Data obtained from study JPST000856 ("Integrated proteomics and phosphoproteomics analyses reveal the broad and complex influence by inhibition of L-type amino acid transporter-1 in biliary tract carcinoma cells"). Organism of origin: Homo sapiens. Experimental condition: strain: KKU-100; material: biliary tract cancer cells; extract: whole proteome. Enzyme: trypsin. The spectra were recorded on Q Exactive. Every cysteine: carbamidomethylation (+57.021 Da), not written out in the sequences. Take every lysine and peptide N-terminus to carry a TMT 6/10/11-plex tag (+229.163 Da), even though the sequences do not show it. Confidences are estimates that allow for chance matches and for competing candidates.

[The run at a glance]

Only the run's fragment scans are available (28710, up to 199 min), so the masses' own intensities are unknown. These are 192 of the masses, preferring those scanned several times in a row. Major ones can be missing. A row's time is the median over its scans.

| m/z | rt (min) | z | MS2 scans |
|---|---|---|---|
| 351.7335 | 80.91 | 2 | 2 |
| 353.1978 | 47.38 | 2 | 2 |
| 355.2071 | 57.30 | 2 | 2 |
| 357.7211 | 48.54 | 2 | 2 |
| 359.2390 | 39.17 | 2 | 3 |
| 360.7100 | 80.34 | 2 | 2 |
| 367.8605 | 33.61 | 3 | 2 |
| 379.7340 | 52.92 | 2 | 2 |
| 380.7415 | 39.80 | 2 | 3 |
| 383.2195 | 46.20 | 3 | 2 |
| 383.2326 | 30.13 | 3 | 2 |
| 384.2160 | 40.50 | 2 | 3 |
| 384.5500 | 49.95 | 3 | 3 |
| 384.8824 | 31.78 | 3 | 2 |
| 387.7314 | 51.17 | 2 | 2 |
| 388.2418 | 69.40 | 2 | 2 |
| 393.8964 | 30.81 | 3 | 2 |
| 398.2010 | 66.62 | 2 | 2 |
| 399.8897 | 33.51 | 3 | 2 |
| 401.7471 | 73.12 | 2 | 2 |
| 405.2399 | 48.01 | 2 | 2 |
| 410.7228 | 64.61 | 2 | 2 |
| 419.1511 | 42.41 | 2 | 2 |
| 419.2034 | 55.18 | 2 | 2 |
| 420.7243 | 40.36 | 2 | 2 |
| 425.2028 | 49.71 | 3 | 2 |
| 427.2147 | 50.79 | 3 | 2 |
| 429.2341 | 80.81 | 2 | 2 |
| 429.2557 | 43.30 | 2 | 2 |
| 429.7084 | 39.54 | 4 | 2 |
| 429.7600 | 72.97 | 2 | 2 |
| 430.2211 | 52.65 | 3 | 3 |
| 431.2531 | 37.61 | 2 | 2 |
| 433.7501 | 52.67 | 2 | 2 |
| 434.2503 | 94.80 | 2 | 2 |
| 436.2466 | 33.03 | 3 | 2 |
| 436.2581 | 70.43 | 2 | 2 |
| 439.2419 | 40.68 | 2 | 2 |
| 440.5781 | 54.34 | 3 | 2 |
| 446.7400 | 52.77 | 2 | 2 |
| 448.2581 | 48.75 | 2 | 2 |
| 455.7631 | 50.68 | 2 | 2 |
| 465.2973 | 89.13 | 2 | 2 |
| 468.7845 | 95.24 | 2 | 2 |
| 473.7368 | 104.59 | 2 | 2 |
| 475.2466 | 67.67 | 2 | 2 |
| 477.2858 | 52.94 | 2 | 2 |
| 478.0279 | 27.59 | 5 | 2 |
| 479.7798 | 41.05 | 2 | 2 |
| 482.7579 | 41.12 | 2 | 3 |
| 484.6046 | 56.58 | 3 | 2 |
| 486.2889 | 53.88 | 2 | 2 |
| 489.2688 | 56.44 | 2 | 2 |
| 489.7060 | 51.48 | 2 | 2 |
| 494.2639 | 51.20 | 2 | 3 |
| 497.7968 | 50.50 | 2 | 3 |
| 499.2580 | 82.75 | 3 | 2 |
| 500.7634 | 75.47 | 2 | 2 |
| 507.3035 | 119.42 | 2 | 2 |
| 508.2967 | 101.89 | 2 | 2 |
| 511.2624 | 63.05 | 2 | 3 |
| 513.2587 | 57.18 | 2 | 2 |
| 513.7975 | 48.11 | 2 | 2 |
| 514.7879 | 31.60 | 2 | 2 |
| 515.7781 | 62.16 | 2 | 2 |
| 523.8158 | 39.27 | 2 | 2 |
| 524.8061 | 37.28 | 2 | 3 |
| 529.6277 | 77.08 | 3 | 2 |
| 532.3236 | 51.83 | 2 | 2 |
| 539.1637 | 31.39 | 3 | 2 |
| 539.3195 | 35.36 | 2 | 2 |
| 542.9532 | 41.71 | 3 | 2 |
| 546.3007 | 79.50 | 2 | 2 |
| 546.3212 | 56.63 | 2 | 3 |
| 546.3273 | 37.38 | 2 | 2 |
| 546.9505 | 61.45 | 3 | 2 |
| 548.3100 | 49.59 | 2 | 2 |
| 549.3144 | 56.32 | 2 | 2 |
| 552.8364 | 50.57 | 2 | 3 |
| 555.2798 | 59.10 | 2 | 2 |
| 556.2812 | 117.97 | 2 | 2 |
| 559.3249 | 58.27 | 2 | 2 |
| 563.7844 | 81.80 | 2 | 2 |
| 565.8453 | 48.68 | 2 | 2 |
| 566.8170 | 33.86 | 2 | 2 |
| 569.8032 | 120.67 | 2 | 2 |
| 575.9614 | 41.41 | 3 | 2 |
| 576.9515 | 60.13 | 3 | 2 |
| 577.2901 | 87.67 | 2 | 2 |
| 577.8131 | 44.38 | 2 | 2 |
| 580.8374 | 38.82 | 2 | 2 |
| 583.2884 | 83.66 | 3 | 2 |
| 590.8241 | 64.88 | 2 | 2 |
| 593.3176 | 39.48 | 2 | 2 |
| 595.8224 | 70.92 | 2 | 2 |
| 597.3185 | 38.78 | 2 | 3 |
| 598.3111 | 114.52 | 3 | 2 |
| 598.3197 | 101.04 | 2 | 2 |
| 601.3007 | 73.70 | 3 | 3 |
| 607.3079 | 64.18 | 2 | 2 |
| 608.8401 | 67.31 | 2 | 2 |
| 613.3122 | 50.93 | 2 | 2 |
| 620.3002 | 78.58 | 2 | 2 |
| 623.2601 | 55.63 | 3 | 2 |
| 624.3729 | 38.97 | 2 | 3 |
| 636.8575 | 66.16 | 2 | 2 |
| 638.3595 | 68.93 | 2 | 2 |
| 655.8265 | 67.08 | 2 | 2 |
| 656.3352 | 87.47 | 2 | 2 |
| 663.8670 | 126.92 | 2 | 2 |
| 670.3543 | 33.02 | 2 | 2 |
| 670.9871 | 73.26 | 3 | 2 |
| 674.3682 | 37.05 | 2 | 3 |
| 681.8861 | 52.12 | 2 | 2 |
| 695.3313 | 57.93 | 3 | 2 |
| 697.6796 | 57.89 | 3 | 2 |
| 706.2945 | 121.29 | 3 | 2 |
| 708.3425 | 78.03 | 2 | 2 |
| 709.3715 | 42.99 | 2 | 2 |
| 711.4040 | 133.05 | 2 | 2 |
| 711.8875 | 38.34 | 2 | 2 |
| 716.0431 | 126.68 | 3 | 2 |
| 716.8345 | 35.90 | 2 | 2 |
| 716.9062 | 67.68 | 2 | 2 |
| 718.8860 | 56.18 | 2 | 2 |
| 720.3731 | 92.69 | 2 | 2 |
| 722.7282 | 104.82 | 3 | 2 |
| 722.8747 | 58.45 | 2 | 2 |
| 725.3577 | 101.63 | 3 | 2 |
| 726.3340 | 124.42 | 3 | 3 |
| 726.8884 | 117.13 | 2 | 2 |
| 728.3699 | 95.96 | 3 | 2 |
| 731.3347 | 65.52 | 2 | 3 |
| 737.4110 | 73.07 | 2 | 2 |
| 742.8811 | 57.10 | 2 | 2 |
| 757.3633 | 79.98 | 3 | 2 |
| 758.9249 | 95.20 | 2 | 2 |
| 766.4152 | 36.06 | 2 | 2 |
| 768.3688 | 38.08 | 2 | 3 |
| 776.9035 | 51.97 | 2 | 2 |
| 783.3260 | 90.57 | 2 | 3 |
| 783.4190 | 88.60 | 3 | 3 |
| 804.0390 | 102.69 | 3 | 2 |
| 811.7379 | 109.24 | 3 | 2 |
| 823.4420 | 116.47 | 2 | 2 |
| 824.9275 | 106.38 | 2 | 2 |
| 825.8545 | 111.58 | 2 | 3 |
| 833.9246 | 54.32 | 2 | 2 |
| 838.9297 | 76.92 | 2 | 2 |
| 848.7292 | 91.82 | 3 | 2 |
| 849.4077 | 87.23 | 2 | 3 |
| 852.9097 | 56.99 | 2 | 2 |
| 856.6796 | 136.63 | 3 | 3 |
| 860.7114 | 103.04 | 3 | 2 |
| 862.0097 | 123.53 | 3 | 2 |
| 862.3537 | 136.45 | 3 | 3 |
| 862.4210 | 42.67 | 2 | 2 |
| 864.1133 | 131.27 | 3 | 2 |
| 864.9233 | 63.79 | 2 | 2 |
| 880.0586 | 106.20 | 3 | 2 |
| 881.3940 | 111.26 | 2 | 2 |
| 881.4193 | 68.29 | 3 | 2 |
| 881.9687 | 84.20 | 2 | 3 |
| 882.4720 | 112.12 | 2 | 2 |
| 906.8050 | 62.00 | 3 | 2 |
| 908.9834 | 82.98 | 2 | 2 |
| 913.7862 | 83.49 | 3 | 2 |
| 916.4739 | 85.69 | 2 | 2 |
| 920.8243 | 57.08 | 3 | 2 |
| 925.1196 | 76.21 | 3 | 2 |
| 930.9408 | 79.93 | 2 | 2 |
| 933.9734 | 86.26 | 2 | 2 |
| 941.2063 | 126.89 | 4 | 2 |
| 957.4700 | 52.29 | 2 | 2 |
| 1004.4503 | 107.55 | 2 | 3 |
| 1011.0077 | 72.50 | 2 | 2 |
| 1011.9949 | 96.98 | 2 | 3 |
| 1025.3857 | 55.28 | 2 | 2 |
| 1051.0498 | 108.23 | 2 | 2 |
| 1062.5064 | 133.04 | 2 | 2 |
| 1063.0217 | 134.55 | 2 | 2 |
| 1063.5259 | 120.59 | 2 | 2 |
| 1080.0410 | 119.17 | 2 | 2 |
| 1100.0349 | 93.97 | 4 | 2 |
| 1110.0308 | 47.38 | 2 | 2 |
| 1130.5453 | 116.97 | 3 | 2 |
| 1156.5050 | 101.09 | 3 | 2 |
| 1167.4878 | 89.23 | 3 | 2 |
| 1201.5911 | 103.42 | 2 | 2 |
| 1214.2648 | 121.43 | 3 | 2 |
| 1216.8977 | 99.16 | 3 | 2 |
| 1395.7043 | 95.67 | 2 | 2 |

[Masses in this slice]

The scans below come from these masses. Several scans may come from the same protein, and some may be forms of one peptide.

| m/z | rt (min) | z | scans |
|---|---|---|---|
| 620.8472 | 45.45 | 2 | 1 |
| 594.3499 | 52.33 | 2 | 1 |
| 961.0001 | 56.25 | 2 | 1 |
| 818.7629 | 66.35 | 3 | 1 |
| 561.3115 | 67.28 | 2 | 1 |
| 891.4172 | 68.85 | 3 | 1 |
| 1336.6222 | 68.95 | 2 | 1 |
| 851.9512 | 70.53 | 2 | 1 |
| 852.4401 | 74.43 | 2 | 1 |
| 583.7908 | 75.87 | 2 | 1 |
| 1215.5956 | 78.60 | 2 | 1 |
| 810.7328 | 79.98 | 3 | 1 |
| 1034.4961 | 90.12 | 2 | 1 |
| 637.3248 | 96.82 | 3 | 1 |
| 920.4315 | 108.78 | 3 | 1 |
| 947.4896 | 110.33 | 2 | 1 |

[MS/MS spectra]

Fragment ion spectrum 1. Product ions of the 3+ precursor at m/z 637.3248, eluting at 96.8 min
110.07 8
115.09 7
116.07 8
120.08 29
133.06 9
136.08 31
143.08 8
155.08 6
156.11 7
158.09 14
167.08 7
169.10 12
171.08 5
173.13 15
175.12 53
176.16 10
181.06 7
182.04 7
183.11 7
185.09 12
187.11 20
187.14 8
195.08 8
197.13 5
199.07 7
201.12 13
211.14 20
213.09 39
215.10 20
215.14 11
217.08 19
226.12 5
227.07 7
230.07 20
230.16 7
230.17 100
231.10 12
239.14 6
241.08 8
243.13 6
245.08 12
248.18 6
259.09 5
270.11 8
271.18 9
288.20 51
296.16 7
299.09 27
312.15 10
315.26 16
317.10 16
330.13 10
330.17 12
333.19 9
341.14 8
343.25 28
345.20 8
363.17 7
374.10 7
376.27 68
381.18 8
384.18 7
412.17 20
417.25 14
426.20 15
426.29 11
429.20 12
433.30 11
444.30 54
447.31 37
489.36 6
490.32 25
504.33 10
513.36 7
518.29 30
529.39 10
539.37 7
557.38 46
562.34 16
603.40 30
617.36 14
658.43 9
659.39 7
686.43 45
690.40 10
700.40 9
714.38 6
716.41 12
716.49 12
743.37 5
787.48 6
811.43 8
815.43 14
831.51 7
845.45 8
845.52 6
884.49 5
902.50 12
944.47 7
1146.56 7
Best hit: ITLETDEDM(ox)VTEIR [99%]
Annotated peaks: y1-NH3 158.09, y1 175.12, cleaved tag 230.17, y2-NH3 271.18, y2 288.20, int. VTE-H2O 312.15, a1 315.26, int. VTE 330.17, b1 343.25, y3 417.25, b2-H2O 426.29, b2 444.30, y4 518.29, a3 529.39, b3-H2O 539.37, b3 557.38, y5 617.36, a4 658.43, b4 686.43, y6-CH4SO 700.40, b5 787.48, y7-CH4SO 815.43, b6-H2O 884.49, b6 902.50, y8-CH4SO 944.47, b8 1146.56

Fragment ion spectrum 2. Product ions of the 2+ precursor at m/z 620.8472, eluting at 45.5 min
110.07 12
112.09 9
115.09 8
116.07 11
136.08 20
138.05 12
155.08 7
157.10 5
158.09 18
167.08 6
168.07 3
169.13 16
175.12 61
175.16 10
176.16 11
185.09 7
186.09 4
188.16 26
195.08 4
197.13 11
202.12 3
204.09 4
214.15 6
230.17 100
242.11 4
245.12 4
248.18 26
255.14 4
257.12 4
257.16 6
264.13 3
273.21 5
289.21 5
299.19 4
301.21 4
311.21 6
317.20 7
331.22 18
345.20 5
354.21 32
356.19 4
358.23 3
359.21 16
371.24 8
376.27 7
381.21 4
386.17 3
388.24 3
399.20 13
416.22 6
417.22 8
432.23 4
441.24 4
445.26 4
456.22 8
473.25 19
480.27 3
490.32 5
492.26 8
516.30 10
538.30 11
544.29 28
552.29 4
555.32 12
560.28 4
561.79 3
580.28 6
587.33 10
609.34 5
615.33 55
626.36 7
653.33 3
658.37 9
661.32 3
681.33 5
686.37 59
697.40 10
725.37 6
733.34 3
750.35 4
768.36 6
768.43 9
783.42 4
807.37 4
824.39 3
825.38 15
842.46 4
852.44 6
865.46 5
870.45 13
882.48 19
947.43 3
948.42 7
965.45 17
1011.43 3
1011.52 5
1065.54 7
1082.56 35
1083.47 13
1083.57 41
Best hit: ENAAAPSPVR [99%]
Annotated peaks: immonium R-NH3 112.09, y1-NH3 158.09, y1 175.12, cleaved tag 230.17, int. NAA 257.12, y2-NH3 257.16, a1 331.22, y3-NH3 354.21, b1 359.21, y3 371.24, int. PSPV 381.21, y4-NH3 441.24, a2 445.26, b2 473.25, a3 516.30, y5-NH3 538.30, b3 544.29, y5 555.32, a4 587.33, y6-NH3 609.34, b4 615.33, y6 626.36, a5 658.37, b5 686.37, y7 697.40, y8 768.43, b6 783.42, a7 842.46, b7-H2O 852.44, y9-NH3 865.46, b7 870.45, y9 882.48

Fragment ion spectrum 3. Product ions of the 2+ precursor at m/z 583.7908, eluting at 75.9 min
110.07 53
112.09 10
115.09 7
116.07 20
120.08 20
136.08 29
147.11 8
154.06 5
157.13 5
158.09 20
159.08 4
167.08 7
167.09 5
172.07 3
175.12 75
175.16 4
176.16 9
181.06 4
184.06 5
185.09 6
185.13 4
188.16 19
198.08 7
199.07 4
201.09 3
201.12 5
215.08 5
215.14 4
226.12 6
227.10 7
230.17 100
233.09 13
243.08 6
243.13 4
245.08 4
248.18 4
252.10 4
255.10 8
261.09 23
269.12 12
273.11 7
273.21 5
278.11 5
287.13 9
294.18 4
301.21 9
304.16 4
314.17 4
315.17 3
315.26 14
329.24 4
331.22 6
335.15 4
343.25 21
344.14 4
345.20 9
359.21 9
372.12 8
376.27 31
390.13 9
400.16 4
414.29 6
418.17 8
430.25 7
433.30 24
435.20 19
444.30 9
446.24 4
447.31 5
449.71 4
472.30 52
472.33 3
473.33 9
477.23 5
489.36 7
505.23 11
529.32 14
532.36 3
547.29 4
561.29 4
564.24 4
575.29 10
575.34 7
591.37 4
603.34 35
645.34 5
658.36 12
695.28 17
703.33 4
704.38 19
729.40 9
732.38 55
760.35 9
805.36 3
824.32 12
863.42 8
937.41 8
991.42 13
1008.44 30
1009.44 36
Best hit: LEMEMER [99%]
Annotated peaks: immonium R-NH3 112.09, y1-NH3 158.09, y1 175.12, cleaved tag 230.17, y2-NH3 287.13, y2 304.16, a1 315.26, b1 343.25, int. EME-H2O 372.12, int. EME 390.13, y3-NH3 418.17, y3 435.20, a2 444.30, b2 472.30, y4 564.24, a3 575.34, b3 603.34, y5 695.28, a4 704.38, b4 732.38, y6 824.32, b5 863.42

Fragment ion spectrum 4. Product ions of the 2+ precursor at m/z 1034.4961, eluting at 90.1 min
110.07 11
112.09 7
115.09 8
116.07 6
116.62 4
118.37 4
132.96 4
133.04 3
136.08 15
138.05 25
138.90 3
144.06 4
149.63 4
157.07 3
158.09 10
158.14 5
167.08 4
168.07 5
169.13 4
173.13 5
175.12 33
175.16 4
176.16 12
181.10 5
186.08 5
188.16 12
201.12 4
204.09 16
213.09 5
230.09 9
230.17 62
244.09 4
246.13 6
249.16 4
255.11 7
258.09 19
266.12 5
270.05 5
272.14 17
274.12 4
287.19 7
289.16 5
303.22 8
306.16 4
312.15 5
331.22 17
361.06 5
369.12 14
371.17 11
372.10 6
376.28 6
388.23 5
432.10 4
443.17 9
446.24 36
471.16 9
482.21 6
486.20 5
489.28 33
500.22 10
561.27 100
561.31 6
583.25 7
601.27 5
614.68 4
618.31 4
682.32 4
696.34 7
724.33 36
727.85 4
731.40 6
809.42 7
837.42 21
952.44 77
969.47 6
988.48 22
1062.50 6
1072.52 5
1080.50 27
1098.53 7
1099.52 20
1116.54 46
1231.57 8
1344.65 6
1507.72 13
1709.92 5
Best hit: TDDYLDQPCLETVNR [99%]
Annotated peaks: immonium R-NH3 112.09, immonium C(cam) 133.04, immonium Y 136.08, y1-NH3 158.09, int. TV-CO 173.13, y1 175.12, int. TV 201.12, int. PC-CO 230.09, cleaved tag 230.17, int. DQ 244.09, int. CL-CO 246.13, int. PC 258.09, y2-NH3 272.14, int. CL 274.12, y2 289.16, a1 303.22, b1 331.22, int. PCL 371.17, y3 388.23, b2 446.24, y4 489.28, int. PCLE 500.22, b3 561.27, int. PCLET 601.27, y5 618.31, a4 696.34, b4 724.33, y6 731.40, a5 809.42, b5 837.42, b6 952.44, y8 988.48, b7 1080.50, y9-H2O 1098.53, y9-NH3 1099.52, y9 1116.54, y10 1231.57, y11 1344.65, y12 1507.72

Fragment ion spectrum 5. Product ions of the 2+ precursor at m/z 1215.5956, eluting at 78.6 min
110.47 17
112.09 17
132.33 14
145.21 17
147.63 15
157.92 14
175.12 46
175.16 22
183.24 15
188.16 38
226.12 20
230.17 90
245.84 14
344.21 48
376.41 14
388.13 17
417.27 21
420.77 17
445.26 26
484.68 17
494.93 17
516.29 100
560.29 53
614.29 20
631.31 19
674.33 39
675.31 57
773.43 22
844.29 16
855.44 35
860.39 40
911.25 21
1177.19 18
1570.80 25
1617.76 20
Best hit: NTN(deam)DANSCQIIIPQN(deam)QVNR [50%]; else NTN(deam)DANSCQIIIPQNQVN(deam)R [15%]; else NTNDAN(deam)SCQIIIPQN(deam)QVNR [10%]; else NTN(deam)DANSCQ(deam)IIIPQNQVNR [5%]; else something else [20%]
The doubt is over which residue is modified.
Annotated peaks for the first candidate: immonium R-NH3 112.09, y1 175.12, int. PQ 226.12, cleaved tag 230.17, b1 344.21, a2 417.27, b2 445.26, y4 516.29, b3 560.29, y5-NH3 614.29, y5 631.31, b4 675.31, b6 860.39, y13 1570.80

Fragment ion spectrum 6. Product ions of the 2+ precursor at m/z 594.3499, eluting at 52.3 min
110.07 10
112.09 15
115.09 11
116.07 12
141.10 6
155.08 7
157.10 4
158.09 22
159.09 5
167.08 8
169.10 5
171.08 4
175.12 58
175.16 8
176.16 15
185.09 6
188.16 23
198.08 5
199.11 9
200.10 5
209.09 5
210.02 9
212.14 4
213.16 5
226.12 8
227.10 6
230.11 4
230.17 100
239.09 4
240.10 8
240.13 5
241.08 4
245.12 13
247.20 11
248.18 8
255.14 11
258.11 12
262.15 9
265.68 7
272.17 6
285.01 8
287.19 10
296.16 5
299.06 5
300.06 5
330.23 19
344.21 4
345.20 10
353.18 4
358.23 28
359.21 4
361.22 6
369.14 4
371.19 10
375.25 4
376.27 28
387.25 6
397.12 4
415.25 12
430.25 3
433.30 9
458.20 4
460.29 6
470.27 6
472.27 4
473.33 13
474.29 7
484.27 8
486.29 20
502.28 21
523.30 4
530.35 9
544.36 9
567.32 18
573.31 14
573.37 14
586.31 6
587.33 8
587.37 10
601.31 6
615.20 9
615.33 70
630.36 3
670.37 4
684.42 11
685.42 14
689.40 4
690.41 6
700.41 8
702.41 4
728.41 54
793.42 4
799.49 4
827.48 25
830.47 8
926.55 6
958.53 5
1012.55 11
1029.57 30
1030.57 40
Best hit: QQEIVVSR [99%]
Annotated peaks: immonium R-NH3 112.09, y1-NH3 158.09, y1 175.12, cleaved tag 230.17, y2-NH3 245.12, y2 262.15, y5++ 287.19, a1 330.23, int. QEI-H2O 353.18, b1 358.23, y3 361.22, int. QEI 371.19, y4 460.29, b2 486.29, y5 573.37, a3 587.33, b3 615.33, a4 700.41, y6 702.41, b4 728.41, a5 799.49, b5 827.48, y7 830.47, b6 926.55

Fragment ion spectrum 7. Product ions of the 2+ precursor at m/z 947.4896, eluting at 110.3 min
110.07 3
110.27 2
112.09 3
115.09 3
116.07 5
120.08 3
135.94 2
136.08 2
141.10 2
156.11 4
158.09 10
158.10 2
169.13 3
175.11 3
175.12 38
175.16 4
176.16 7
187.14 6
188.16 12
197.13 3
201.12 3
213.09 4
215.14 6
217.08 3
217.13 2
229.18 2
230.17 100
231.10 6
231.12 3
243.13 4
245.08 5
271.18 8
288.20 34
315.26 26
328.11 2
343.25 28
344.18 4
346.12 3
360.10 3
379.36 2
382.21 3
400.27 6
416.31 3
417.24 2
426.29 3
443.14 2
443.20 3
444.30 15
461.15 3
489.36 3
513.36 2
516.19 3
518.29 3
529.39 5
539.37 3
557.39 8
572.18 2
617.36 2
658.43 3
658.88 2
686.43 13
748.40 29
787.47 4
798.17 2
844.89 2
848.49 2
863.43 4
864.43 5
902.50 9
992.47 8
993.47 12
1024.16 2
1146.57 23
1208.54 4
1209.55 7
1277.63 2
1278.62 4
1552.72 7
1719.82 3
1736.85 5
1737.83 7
Relative to scan 1, this peptide measures about 15.99 Da lighter. Recurring here: scan 1's b5, b6, b8, y1, y2, y3, y4 and y5.
Best hit: ITLETDEDMVTEIR [99%]
Annotated peaks: immonium R-NH3 112.09, y1-NH3 158.09, y1 175.12, int. TL-CO 187.14, int. TL-H2O 197.13, int. VT 201.12, int. ET-H2O 213.09, int. TL 215.14, int. TD 217.08, cleaved tag 230.17, int. ET 231.10, int. MV 231.12, int. LE 243.13, int. DE 245.08, y2-NH3 271.18, y2 288.20, a1 315.26, int. ETD-H2O 328.11, b1 343.25, int. TLE 344.18, int. ETD 346.12, int. DED 360.10, a2 416.31, y3 417.24, b2-H2O 426.29, b2 444.30, int. TDED 461.15, y4 518.29, a3 529.39, b3-H2O 539.37, b3 557.39, y5 617.36, a4 658.43, b4 686.43, y6 748.40, b5 787.47, y7 863.43, b6 902.50, y8 992.47, b8 1146.57, y10 1208.54

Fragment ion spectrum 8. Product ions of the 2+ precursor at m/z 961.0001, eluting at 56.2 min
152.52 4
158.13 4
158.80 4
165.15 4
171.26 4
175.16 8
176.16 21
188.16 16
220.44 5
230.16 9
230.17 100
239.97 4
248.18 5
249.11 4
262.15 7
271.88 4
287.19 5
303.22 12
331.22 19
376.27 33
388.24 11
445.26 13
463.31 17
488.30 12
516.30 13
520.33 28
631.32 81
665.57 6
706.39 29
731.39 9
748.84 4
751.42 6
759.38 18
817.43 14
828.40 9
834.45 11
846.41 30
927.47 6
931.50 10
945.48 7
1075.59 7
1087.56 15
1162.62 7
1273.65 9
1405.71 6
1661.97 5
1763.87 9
Best hit: TGGADQSLQQGEGSK [90%]
Annotated peaks: cleaved tag 230.17, a1 303.22, b1 331.22, y1 376.27, b2 388.24, b3 445.26, y2 463.31, a4 488.30, b4 516.30, y3 520.33, b5 631.32, y5 706.39, a6 731.39, b6 759.38, y6-NH3 817.43, b7-H2O 828.40, y6 834.45, b7 846.41, y7-NH3 945.48, y8 1075.59, b9 1087.56, y9 1162.62, y10-NH3 1273.65, y11 1405.71

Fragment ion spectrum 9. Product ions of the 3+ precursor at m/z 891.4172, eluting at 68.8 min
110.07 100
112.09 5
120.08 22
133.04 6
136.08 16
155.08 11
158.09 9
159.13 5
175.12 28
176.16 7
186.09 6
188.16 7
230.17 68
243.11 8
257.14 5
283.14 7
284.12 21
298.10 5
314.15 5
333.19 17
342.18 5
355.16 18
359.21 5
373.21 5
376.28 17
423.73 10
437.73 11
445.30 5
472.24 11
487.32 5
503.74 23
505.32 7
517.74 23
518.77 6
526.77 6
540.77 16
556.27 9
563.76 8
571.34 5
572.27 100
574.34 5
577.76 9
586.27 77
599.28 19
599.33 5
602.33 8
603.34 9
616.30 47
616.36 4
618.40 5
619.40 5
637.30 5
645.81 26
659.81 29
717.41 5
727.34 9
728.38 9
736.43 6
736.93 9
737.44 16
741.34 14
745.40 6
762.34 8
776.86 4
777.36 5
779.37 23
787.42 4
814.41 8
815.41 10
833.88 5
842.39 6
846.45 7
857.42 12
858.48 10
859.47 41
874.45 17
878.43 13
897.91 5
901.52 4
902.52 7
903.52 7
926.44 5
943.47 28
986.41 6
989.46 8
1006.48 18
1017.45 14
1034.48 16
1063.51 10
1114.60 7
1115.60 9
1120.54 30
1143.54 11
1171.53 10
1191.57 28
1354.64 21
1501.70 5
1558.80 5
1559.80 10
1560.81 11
Best hit: TREEECHFYAGGQVYPGEASR [99%]
Annotated peaks: immonium H 110.07, immonium R-NH3 112.09, immonium F 120.08, immonium C(cam) 133.04, immonium Y 136.08, int. PG 155.08, y1-NH3 158.09, y1 175.12, int. GQ 186.09, cleaved tag 230.17, int. GGQ 243.11, int. PGE 284.12, int. CH 298.10, int. AGGQ 314.15, y3 333.19, int. GGQV 342.18, int. PGEA 355.16, b4++ 373.21, b5++ 437.73, b2 487.32, b6++ 517.74, b7-NH3++ 577.76, b7++ 586.27, y6-NH3 599.28, b3-NH3 599.33, y6 616.30, b3 616.36, b8++ 659.81, a4 717.41, b4-NH3 728.38, b9++ 741.34, b4 745.40, y7-NH3 762.34, b10++ 776.86, b10++ 13C 777.36, y7 779.37, b12++ 833.88, a5 846.45, b5-NH3 857.42, b5 874.45, y8 878.43, b13++ 897.91, y9-NH3 989.46, a6 1006.48, b6-NH3 1017.45, b6 1034.48, y10 1063.51, y11 1120.54, a7 1143.54, b7 1171.53, y12 1191.57, y13 1354.64, y14 1501.70

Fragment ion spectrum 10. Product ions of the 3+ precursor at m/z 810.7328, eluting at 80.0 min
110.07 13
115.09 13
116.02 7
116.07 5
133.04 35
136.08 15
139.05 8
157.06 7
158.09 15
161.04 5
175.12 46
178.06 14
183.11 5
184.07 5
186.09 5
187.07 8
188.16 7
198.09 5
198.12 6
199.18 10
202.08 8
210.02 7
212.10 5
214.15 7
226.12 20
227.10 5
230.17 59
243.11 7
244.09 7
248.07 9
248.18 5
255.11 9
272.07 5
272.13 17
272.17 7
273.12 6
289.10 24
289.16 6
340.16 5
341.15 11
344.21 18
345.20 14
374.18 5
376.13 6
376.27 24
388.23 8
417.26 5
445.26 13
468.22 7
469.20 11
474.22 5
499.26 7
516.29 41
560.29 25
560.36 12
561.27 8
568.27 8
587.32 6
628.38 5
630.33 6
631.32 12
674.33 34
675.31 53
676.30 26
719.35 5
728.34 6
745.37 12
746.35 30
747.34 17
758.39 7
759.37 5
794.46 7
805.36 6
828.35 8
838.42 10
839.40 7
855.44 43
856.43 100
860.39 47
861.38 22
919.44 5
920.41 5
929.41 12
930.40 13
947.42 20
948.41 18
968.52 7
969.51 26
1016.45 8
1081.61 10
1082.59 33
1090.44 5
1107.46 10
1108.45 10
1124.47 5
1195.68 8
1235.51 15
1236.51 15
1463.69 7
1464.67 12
Best hit: NTN(deam)DANSCQIIIPQN(deam)QVNR [90%]; else N(deam)TNDANSCQIIIPQN(deam)QVNR [5%]
The doubt is over which residue is modified.
Annotated peaks for the first candidate: immonium C(cam) 133.04, y1-NH3 158.09, y1 175.12, int. NS-H2O 184.07, int. AN 186.09, int. DA 187.07, int. PQ-CO 198.12, int. NS 202.08, int. PQ 226.12, cleaved tag 230.17, int. QN(deam) 244.09, int. SC 248.07, int. ANS-H2O 255.11, y2-NH3 272.13, int. ANS 273.12, int. CQ 289.10, y2 289.16, int. PQN(deam) 341.15, b1 344.21, int. SCQ 376.13, y3 388.23, a2 417.26, b2 445.26, int. PQN(deam)Q 469.20, y4-NH3 499.26, y4 516.29, b3 560.29, int. PQN(deam)QV 568.27, y5 631.32, b4 675.31, b5-H2O 728.34, b5 746.35, y6 759.37, y7-NH3 839.40, y7 856.43, b6 860.39, a7 919.44, b7-H2O 929.41, b7-NH3 930.40, b7 947.42, y8 969.51, y9 1082.59, b8 1107.46, y10 1195.68, b9 1235.51, b9 13C 1236.51

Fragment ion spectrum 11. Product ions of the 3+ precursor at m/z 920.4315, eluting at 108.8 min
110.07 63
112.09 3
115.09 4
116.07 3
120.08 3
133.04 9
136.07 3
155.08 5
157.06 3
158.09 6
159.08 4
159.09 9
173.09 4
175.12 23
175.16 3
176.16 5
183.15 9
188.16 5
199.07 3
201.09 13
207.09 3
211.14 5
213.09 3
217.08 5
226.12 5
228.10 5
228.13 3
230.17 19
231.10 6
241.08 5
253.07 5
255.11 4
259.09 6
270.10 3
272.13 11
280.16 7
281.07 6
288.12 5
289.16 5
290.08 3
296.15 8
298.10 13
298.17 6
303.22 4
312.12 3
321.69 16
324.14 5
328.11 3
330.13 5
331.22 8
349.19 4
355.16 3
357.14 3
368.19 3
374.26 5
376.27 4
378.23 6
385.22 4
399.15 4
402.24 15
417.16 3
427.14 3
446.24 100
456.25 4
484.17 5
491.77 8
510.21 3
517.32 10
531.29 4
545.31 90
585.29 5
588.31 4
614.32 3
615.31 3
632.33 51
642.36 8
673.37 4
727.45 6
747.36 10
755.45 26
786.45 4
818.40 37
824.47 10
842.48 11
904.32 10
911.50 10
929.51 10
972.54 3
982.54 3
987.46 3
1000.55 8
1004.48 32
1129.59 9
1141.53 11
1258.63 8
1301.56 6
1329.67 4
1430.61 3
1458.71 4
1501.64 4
Best hit: TDVPLSSAEEAECHWADTELNR [99%]
Annotated peaks: immonium H 110.07, immonium R-NH3 112.09, immonium C(cam) 133.04, y1-NH3 158.09, int. SA 159.08, immonium W 159.09, int. AE-CO 173.09, y1 175.12, int. PL-CO 183.15, int. DT-H2O 199.07, int. AE 201.09, int. PL 211.14, int. TE-H2O 213.09, int. DT 217.08, int. LN 228.13, cleaved tag 230.17, int. TE 231.10, int. EE-H2O 241.08, int. EE 259.09, int. CH-CO 270.10, y2-NH3 272.13, int. PLS-H2O 280.16, int. SAE 288.12, y2 289.16, int. EC 290.08, int. HW-CO 296.15, int. CH 298.10, int. PLS 298.17, a1 303.22, int. AEE-H2O 312.12, int. HW 324.14, int. AEE 330.13, b1 331.22, y3-NH3 385.22, y3 402.24, int. SAEE 417.16, int. ECH 427.14, b2 446.24, int. CHW 484.17, int. HWAD 510.21, a3 517.32, y4 531.29, b3 545.31, int. PLSSAE 585.29, y5-H2O 614.32, y5-NH3 615.31, y5 632.33, b4 642.36, a5 727.45, y6 747.36, b5 755.45, y7 818.40, b6-H2O 824.47, b6 842.48, b7-H2O 911.50, b7 929.51, b8-H2O 982.54, y8-NH3 987.46, b8 1000.55, y8 1004.48, b9 1129.59, y9 1141.53, b10 1258.63, y10 1301.56, b11 1329.67, y11 1430.61, b12 1458.71, y12 1501.64

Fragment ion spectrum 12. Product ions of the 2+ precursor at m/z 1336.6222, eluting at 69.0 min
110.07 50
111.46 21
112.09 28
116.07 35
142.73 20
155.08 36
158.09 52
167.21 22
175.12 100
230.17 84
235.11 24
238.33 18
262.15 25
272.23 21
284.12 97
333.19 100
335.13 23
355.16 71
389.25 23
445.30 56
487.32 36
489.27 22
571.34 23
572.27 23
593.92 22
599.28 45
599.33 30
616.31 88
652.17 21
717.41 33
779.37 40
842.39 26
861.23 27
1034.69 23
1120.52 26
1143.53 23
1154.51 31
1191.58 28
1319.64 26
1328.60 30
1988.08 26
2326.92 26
The same neutral mass as scan 9, at another charge and at about the same time. Shared peaks include scan 9's b2, y1, y3, y6, y7 and y12.
Best hit: TREEECHFYAGGQVYPGEASR [90%]
Annotated peaks: immonium H 110.07, immonium R-NH3 112.09, int. PG 155.08, y1-NH3 158.09, y1 175.12, cleaved tag 230.17, int. YA 235.11, y2 262.15, int. PGE 284.12, y3 333.19, int. PGEA 355.16, b2 487.32, y6-NH3 599.28, b3-NH3 599.33, y6 616.31, y7 779.37, b7-NH3 1154.51, y12 1191.58

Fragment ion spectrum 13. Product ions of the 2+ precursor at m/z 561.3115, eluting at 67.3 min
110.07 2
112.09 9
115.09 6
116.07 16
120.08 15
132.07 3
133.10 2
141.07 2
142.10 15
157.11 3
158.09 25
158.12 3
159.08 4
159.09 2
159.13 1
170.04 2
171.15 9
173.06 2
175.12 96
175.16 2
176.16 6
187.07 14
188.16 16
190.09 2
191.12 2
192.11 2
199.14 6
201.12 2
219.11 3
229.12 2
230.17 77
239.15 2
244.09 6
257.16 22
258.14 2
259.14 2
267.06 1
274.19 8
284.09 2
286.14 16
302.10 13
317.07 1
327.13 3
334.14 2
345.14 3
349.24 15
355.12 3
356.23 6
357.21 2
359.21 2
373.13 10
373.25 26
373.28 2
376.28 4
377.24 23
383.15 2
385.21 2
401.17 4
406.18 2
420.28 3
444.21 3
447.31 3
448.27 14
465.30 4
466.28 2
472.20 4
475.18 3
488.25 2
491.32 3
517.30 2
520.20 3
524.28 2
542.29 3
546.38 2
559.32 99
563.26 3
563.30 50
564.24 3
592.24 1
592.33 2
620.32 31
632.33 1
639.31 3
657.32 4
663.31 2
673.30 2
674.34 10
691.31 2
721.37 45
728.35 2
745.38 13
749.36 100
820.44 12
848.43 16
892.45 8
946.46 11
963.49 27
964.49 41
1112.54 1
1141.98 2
Best hit: FADGEVVR [99%]
Annotated peaks: immonium R-NH3 112.09, immonium F 120.08, y1-H2O 157.11, y1-NH3 158.09, int. AD-CO 159.08, int. VV-CO 171.15, int. DG 173.06, y1 175.12, int. AD 187.07, int. VV 199.14, int. EV-CO 201.12, int. EV 229.12, cleaved tag 230.17, int. ADG 244.09, y2-NH3 257.16, y2 274.19, int. DGE-H2O 284.09, int. GEV 286.14, int. DGE 302.10, a1 349.24, y3-NH3 356.23, int. ADGE 373.13, y3 373.25, b1 377.24, int. GEVV 385.21, int. DGEV 401.17, a2 420.28, b2 448.27, y5-NH3 542.29, y5 559.32, b3 563.30, a4 592.33, b4 620.32, y6-NH3 657.32, y6 674.34, a5 721.37, y7-NH3 728.35, y7 745.38, b5 749.36, a6 820.44, b6 848.43

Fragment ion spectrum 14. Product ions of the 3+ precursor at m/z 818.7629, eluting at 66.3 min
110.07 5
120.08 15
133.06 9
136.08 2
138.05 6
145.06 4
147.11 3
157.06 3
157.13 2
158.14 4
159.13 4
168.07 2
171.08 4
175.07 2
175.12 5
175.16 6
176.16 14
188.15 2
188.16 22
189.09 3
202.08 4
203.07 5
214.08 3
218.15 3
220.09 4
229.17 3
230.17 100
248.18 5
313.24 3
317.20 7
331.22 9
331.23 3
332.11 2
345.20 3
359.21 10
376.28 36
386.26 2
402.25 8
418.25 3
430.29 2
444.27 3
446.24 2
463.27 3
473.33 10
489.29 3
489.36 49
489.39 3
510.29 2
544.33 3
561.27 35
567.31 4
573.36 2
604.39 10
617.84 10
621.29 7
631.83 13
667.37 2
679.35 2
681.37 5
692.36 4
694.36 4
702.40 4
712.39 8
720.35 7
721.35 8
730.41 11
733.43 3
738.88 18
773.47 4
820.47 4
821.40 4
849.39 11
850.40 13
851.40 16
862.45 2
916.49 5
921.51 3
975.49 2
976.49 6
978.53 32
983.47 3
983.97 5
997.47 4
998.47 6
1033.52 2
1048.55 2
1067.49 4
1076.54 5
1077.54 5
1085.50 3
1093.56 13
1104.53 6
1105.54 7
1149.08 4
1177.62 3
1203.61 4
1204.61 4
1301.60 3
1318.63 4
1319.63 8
Best hit: ESDTKNEVN(deam)GTSEDIK [99%]
Annotated peaks: cleaved tag 230.17, a1 331.22, int. SED 332.11, b1 359.21, y1 376.28, a2 418.25, b2 446.24, y2 489.36, b5++ 510.29, b3 561.27, b6++ 567.31, int. TKN 573.36, y3 604.39, b7++ 631.83, b8++ 681.37, int. TKNE 702.40, y4 733.43, b9++ 738.88, y5 820.47, y6 921.51, y7 978.53, b14++ 983.47, b14++ 13C 983.97, y15++ 1048.55, y8-NH3 1076.54, y8-NH3 13C 1077.54, y8 1093.56

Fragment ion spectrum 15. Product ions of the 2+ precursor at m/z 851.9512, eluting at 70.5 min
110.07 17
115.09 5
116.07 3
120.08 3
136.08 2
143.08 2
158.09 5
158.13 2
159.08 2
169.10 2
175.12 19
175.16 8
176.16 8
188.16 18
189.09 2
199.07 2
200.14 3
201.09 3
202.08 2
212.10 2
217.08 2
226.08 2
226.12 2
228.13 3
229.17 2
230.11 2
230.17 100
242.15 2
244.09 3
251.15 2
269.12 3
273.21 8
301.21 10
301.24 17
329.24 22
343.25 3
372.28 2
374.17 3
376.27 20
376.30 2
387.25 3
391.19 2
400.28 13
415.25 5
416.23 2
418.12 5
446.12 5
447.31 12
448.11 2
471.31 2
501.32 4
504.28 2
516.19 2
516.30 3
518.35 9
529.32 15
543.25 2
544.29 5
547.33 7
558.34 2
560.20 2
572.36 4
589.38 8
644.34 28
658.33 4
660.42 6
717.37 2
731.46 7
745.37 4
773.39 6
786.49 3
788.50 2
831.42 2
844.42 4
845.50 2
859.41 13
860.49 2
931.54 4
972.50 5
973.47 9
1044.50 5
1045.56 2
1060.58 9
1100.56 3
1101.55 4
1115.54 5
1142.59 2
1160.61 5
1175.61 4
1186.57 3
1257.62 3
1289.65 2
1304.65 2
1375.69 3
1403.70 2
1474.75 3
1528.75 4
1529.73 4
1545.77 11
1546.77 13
Best hit: ANENSNIQVLSER [99%]
Annotated peaks: y1-NH3 158.09, y1 175.12, cleaved tag 230.17, a1 273.21, b1 301.21, y3-NH3 374.17, a2 387.25, y3 391.19, b2 415.25, y4 504.28, a3 516.30, b3 544.29, b4 658.33, a5 717.37, b5 745.37, a6 831.42, b6 859.41, b7 972.50, y9 1045.56, b8 1100.56

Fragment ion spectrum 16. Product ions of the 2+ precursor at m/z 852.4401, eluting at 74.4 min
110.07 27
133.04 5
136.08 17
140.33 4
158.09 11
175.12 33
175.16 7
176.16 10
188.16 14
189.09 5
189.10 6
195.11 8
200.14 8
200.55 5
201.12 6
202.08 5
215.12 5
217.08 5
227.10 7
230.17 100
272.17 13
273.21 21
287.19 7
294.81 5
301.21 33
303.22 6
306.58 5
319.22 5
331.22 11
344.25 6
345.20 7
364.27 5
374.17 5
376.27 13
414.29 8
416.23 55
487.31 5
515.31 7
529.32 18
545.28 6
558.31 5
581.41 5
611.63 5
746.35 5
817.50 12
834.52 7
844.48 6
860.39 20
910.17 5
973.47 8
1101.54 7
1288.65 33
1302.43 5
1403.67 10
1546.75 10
Compared with scan 15, this peptide measures about 0.98 Da heavier. Shared peaks include scan 15's b1 and y1. Moved by the same mass: scan 15's b2 to 416.23, b3 to 545.28, b5 to 746.35, b6 to 860.39, b7 to 973.47.
Best hit: AN(deam)ENSNIQVLSER [99%]
Annotated peaks: y1-NH3 158.09, y1 175.12, cleaved tag 230.17, a1 273.21, b1 301.21, y3-NH3 374.17, b2 416.23, b3 545.28, b5 746.35, y7 844.48, b6 860.39, b7 973.47, b8 1101.54, y11 1288.65, y12 1403.67

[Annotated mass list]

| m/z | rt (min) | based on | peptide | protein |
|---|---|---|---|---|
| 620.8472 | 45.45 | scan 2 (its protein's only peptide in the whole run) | ENAAAPSPVR | PALM (rests on one peptide) |
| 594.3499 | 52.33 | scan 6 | QQEIVVSR | SF3B3 |
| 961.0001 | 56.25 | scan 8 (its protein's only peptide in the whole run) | TGGADQSLQQGEGSK | SRP19 (rests on one peptide) |
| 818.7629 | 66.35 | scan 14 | ESDTKNEVN(deam)GTSEDIK | LUC7L3 |
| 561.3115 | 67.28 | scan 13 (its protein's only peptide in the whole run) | FADGEVVR | LBR (rests on one peptide) |
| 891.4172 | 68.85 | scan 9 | TREEECHFYAGGQVYPGEASR | PRDX4 |
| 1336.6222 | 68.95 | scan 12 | TREEECHFYAGGQVYPGEASR | PRDX4 |
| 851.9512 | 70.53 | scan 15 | ANENSNIQVLSER | FIP1L1 |
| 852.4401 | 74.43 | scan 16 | AN(deam)ENSNIQVLSER | FIP1L1 |
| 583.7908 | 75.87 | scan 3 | LEMEMER | MYO18A |
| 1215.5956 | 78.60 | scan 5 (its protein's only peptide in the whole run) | NTN(deam)DANSCQIIIPQN(deam)QVNR (site uncertain) | GDI1 (or a close relative) (rests on one peptide) |
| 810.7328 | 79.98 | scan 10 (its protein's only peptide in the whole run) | NTN(deam)DANSCQIIIPQN(deam)QVNR (site uncertain) | GDI1 (or a close relative) (rests on one peptide) |
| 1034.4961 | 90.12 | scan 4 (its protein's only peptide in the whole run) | TDDYLDQPCLETVNR | GDI1 (rests on one peptide) |
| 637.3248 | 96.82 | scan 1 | ITLETDEDM(ox)VTEIR | SF3B3 |
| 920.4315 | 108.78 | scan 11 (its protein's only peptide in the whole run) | TDVPLSSAEEAECHWADTELNR | POMGNT1 (rests on one peptide) |
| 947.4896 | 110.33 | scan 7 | ITLETDEDMVTEIR | SF3B3 |

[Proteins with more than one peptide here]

- Scans 1, 6 and 7: 2 peptides of Splicing factor 3B subunit 3 (SF3B3, Q15393). These scans cover residues 27-34 and 313-326 of its 1217 residues.
- Scans 4, 5 and 10: 2 peptides of Rab GDP dissociation inhibitor alpha (GDI1, P31150). These scans cover residues 194-208 and 310-328 of its 447 residues. 1 of the peptides could also come from a close relative.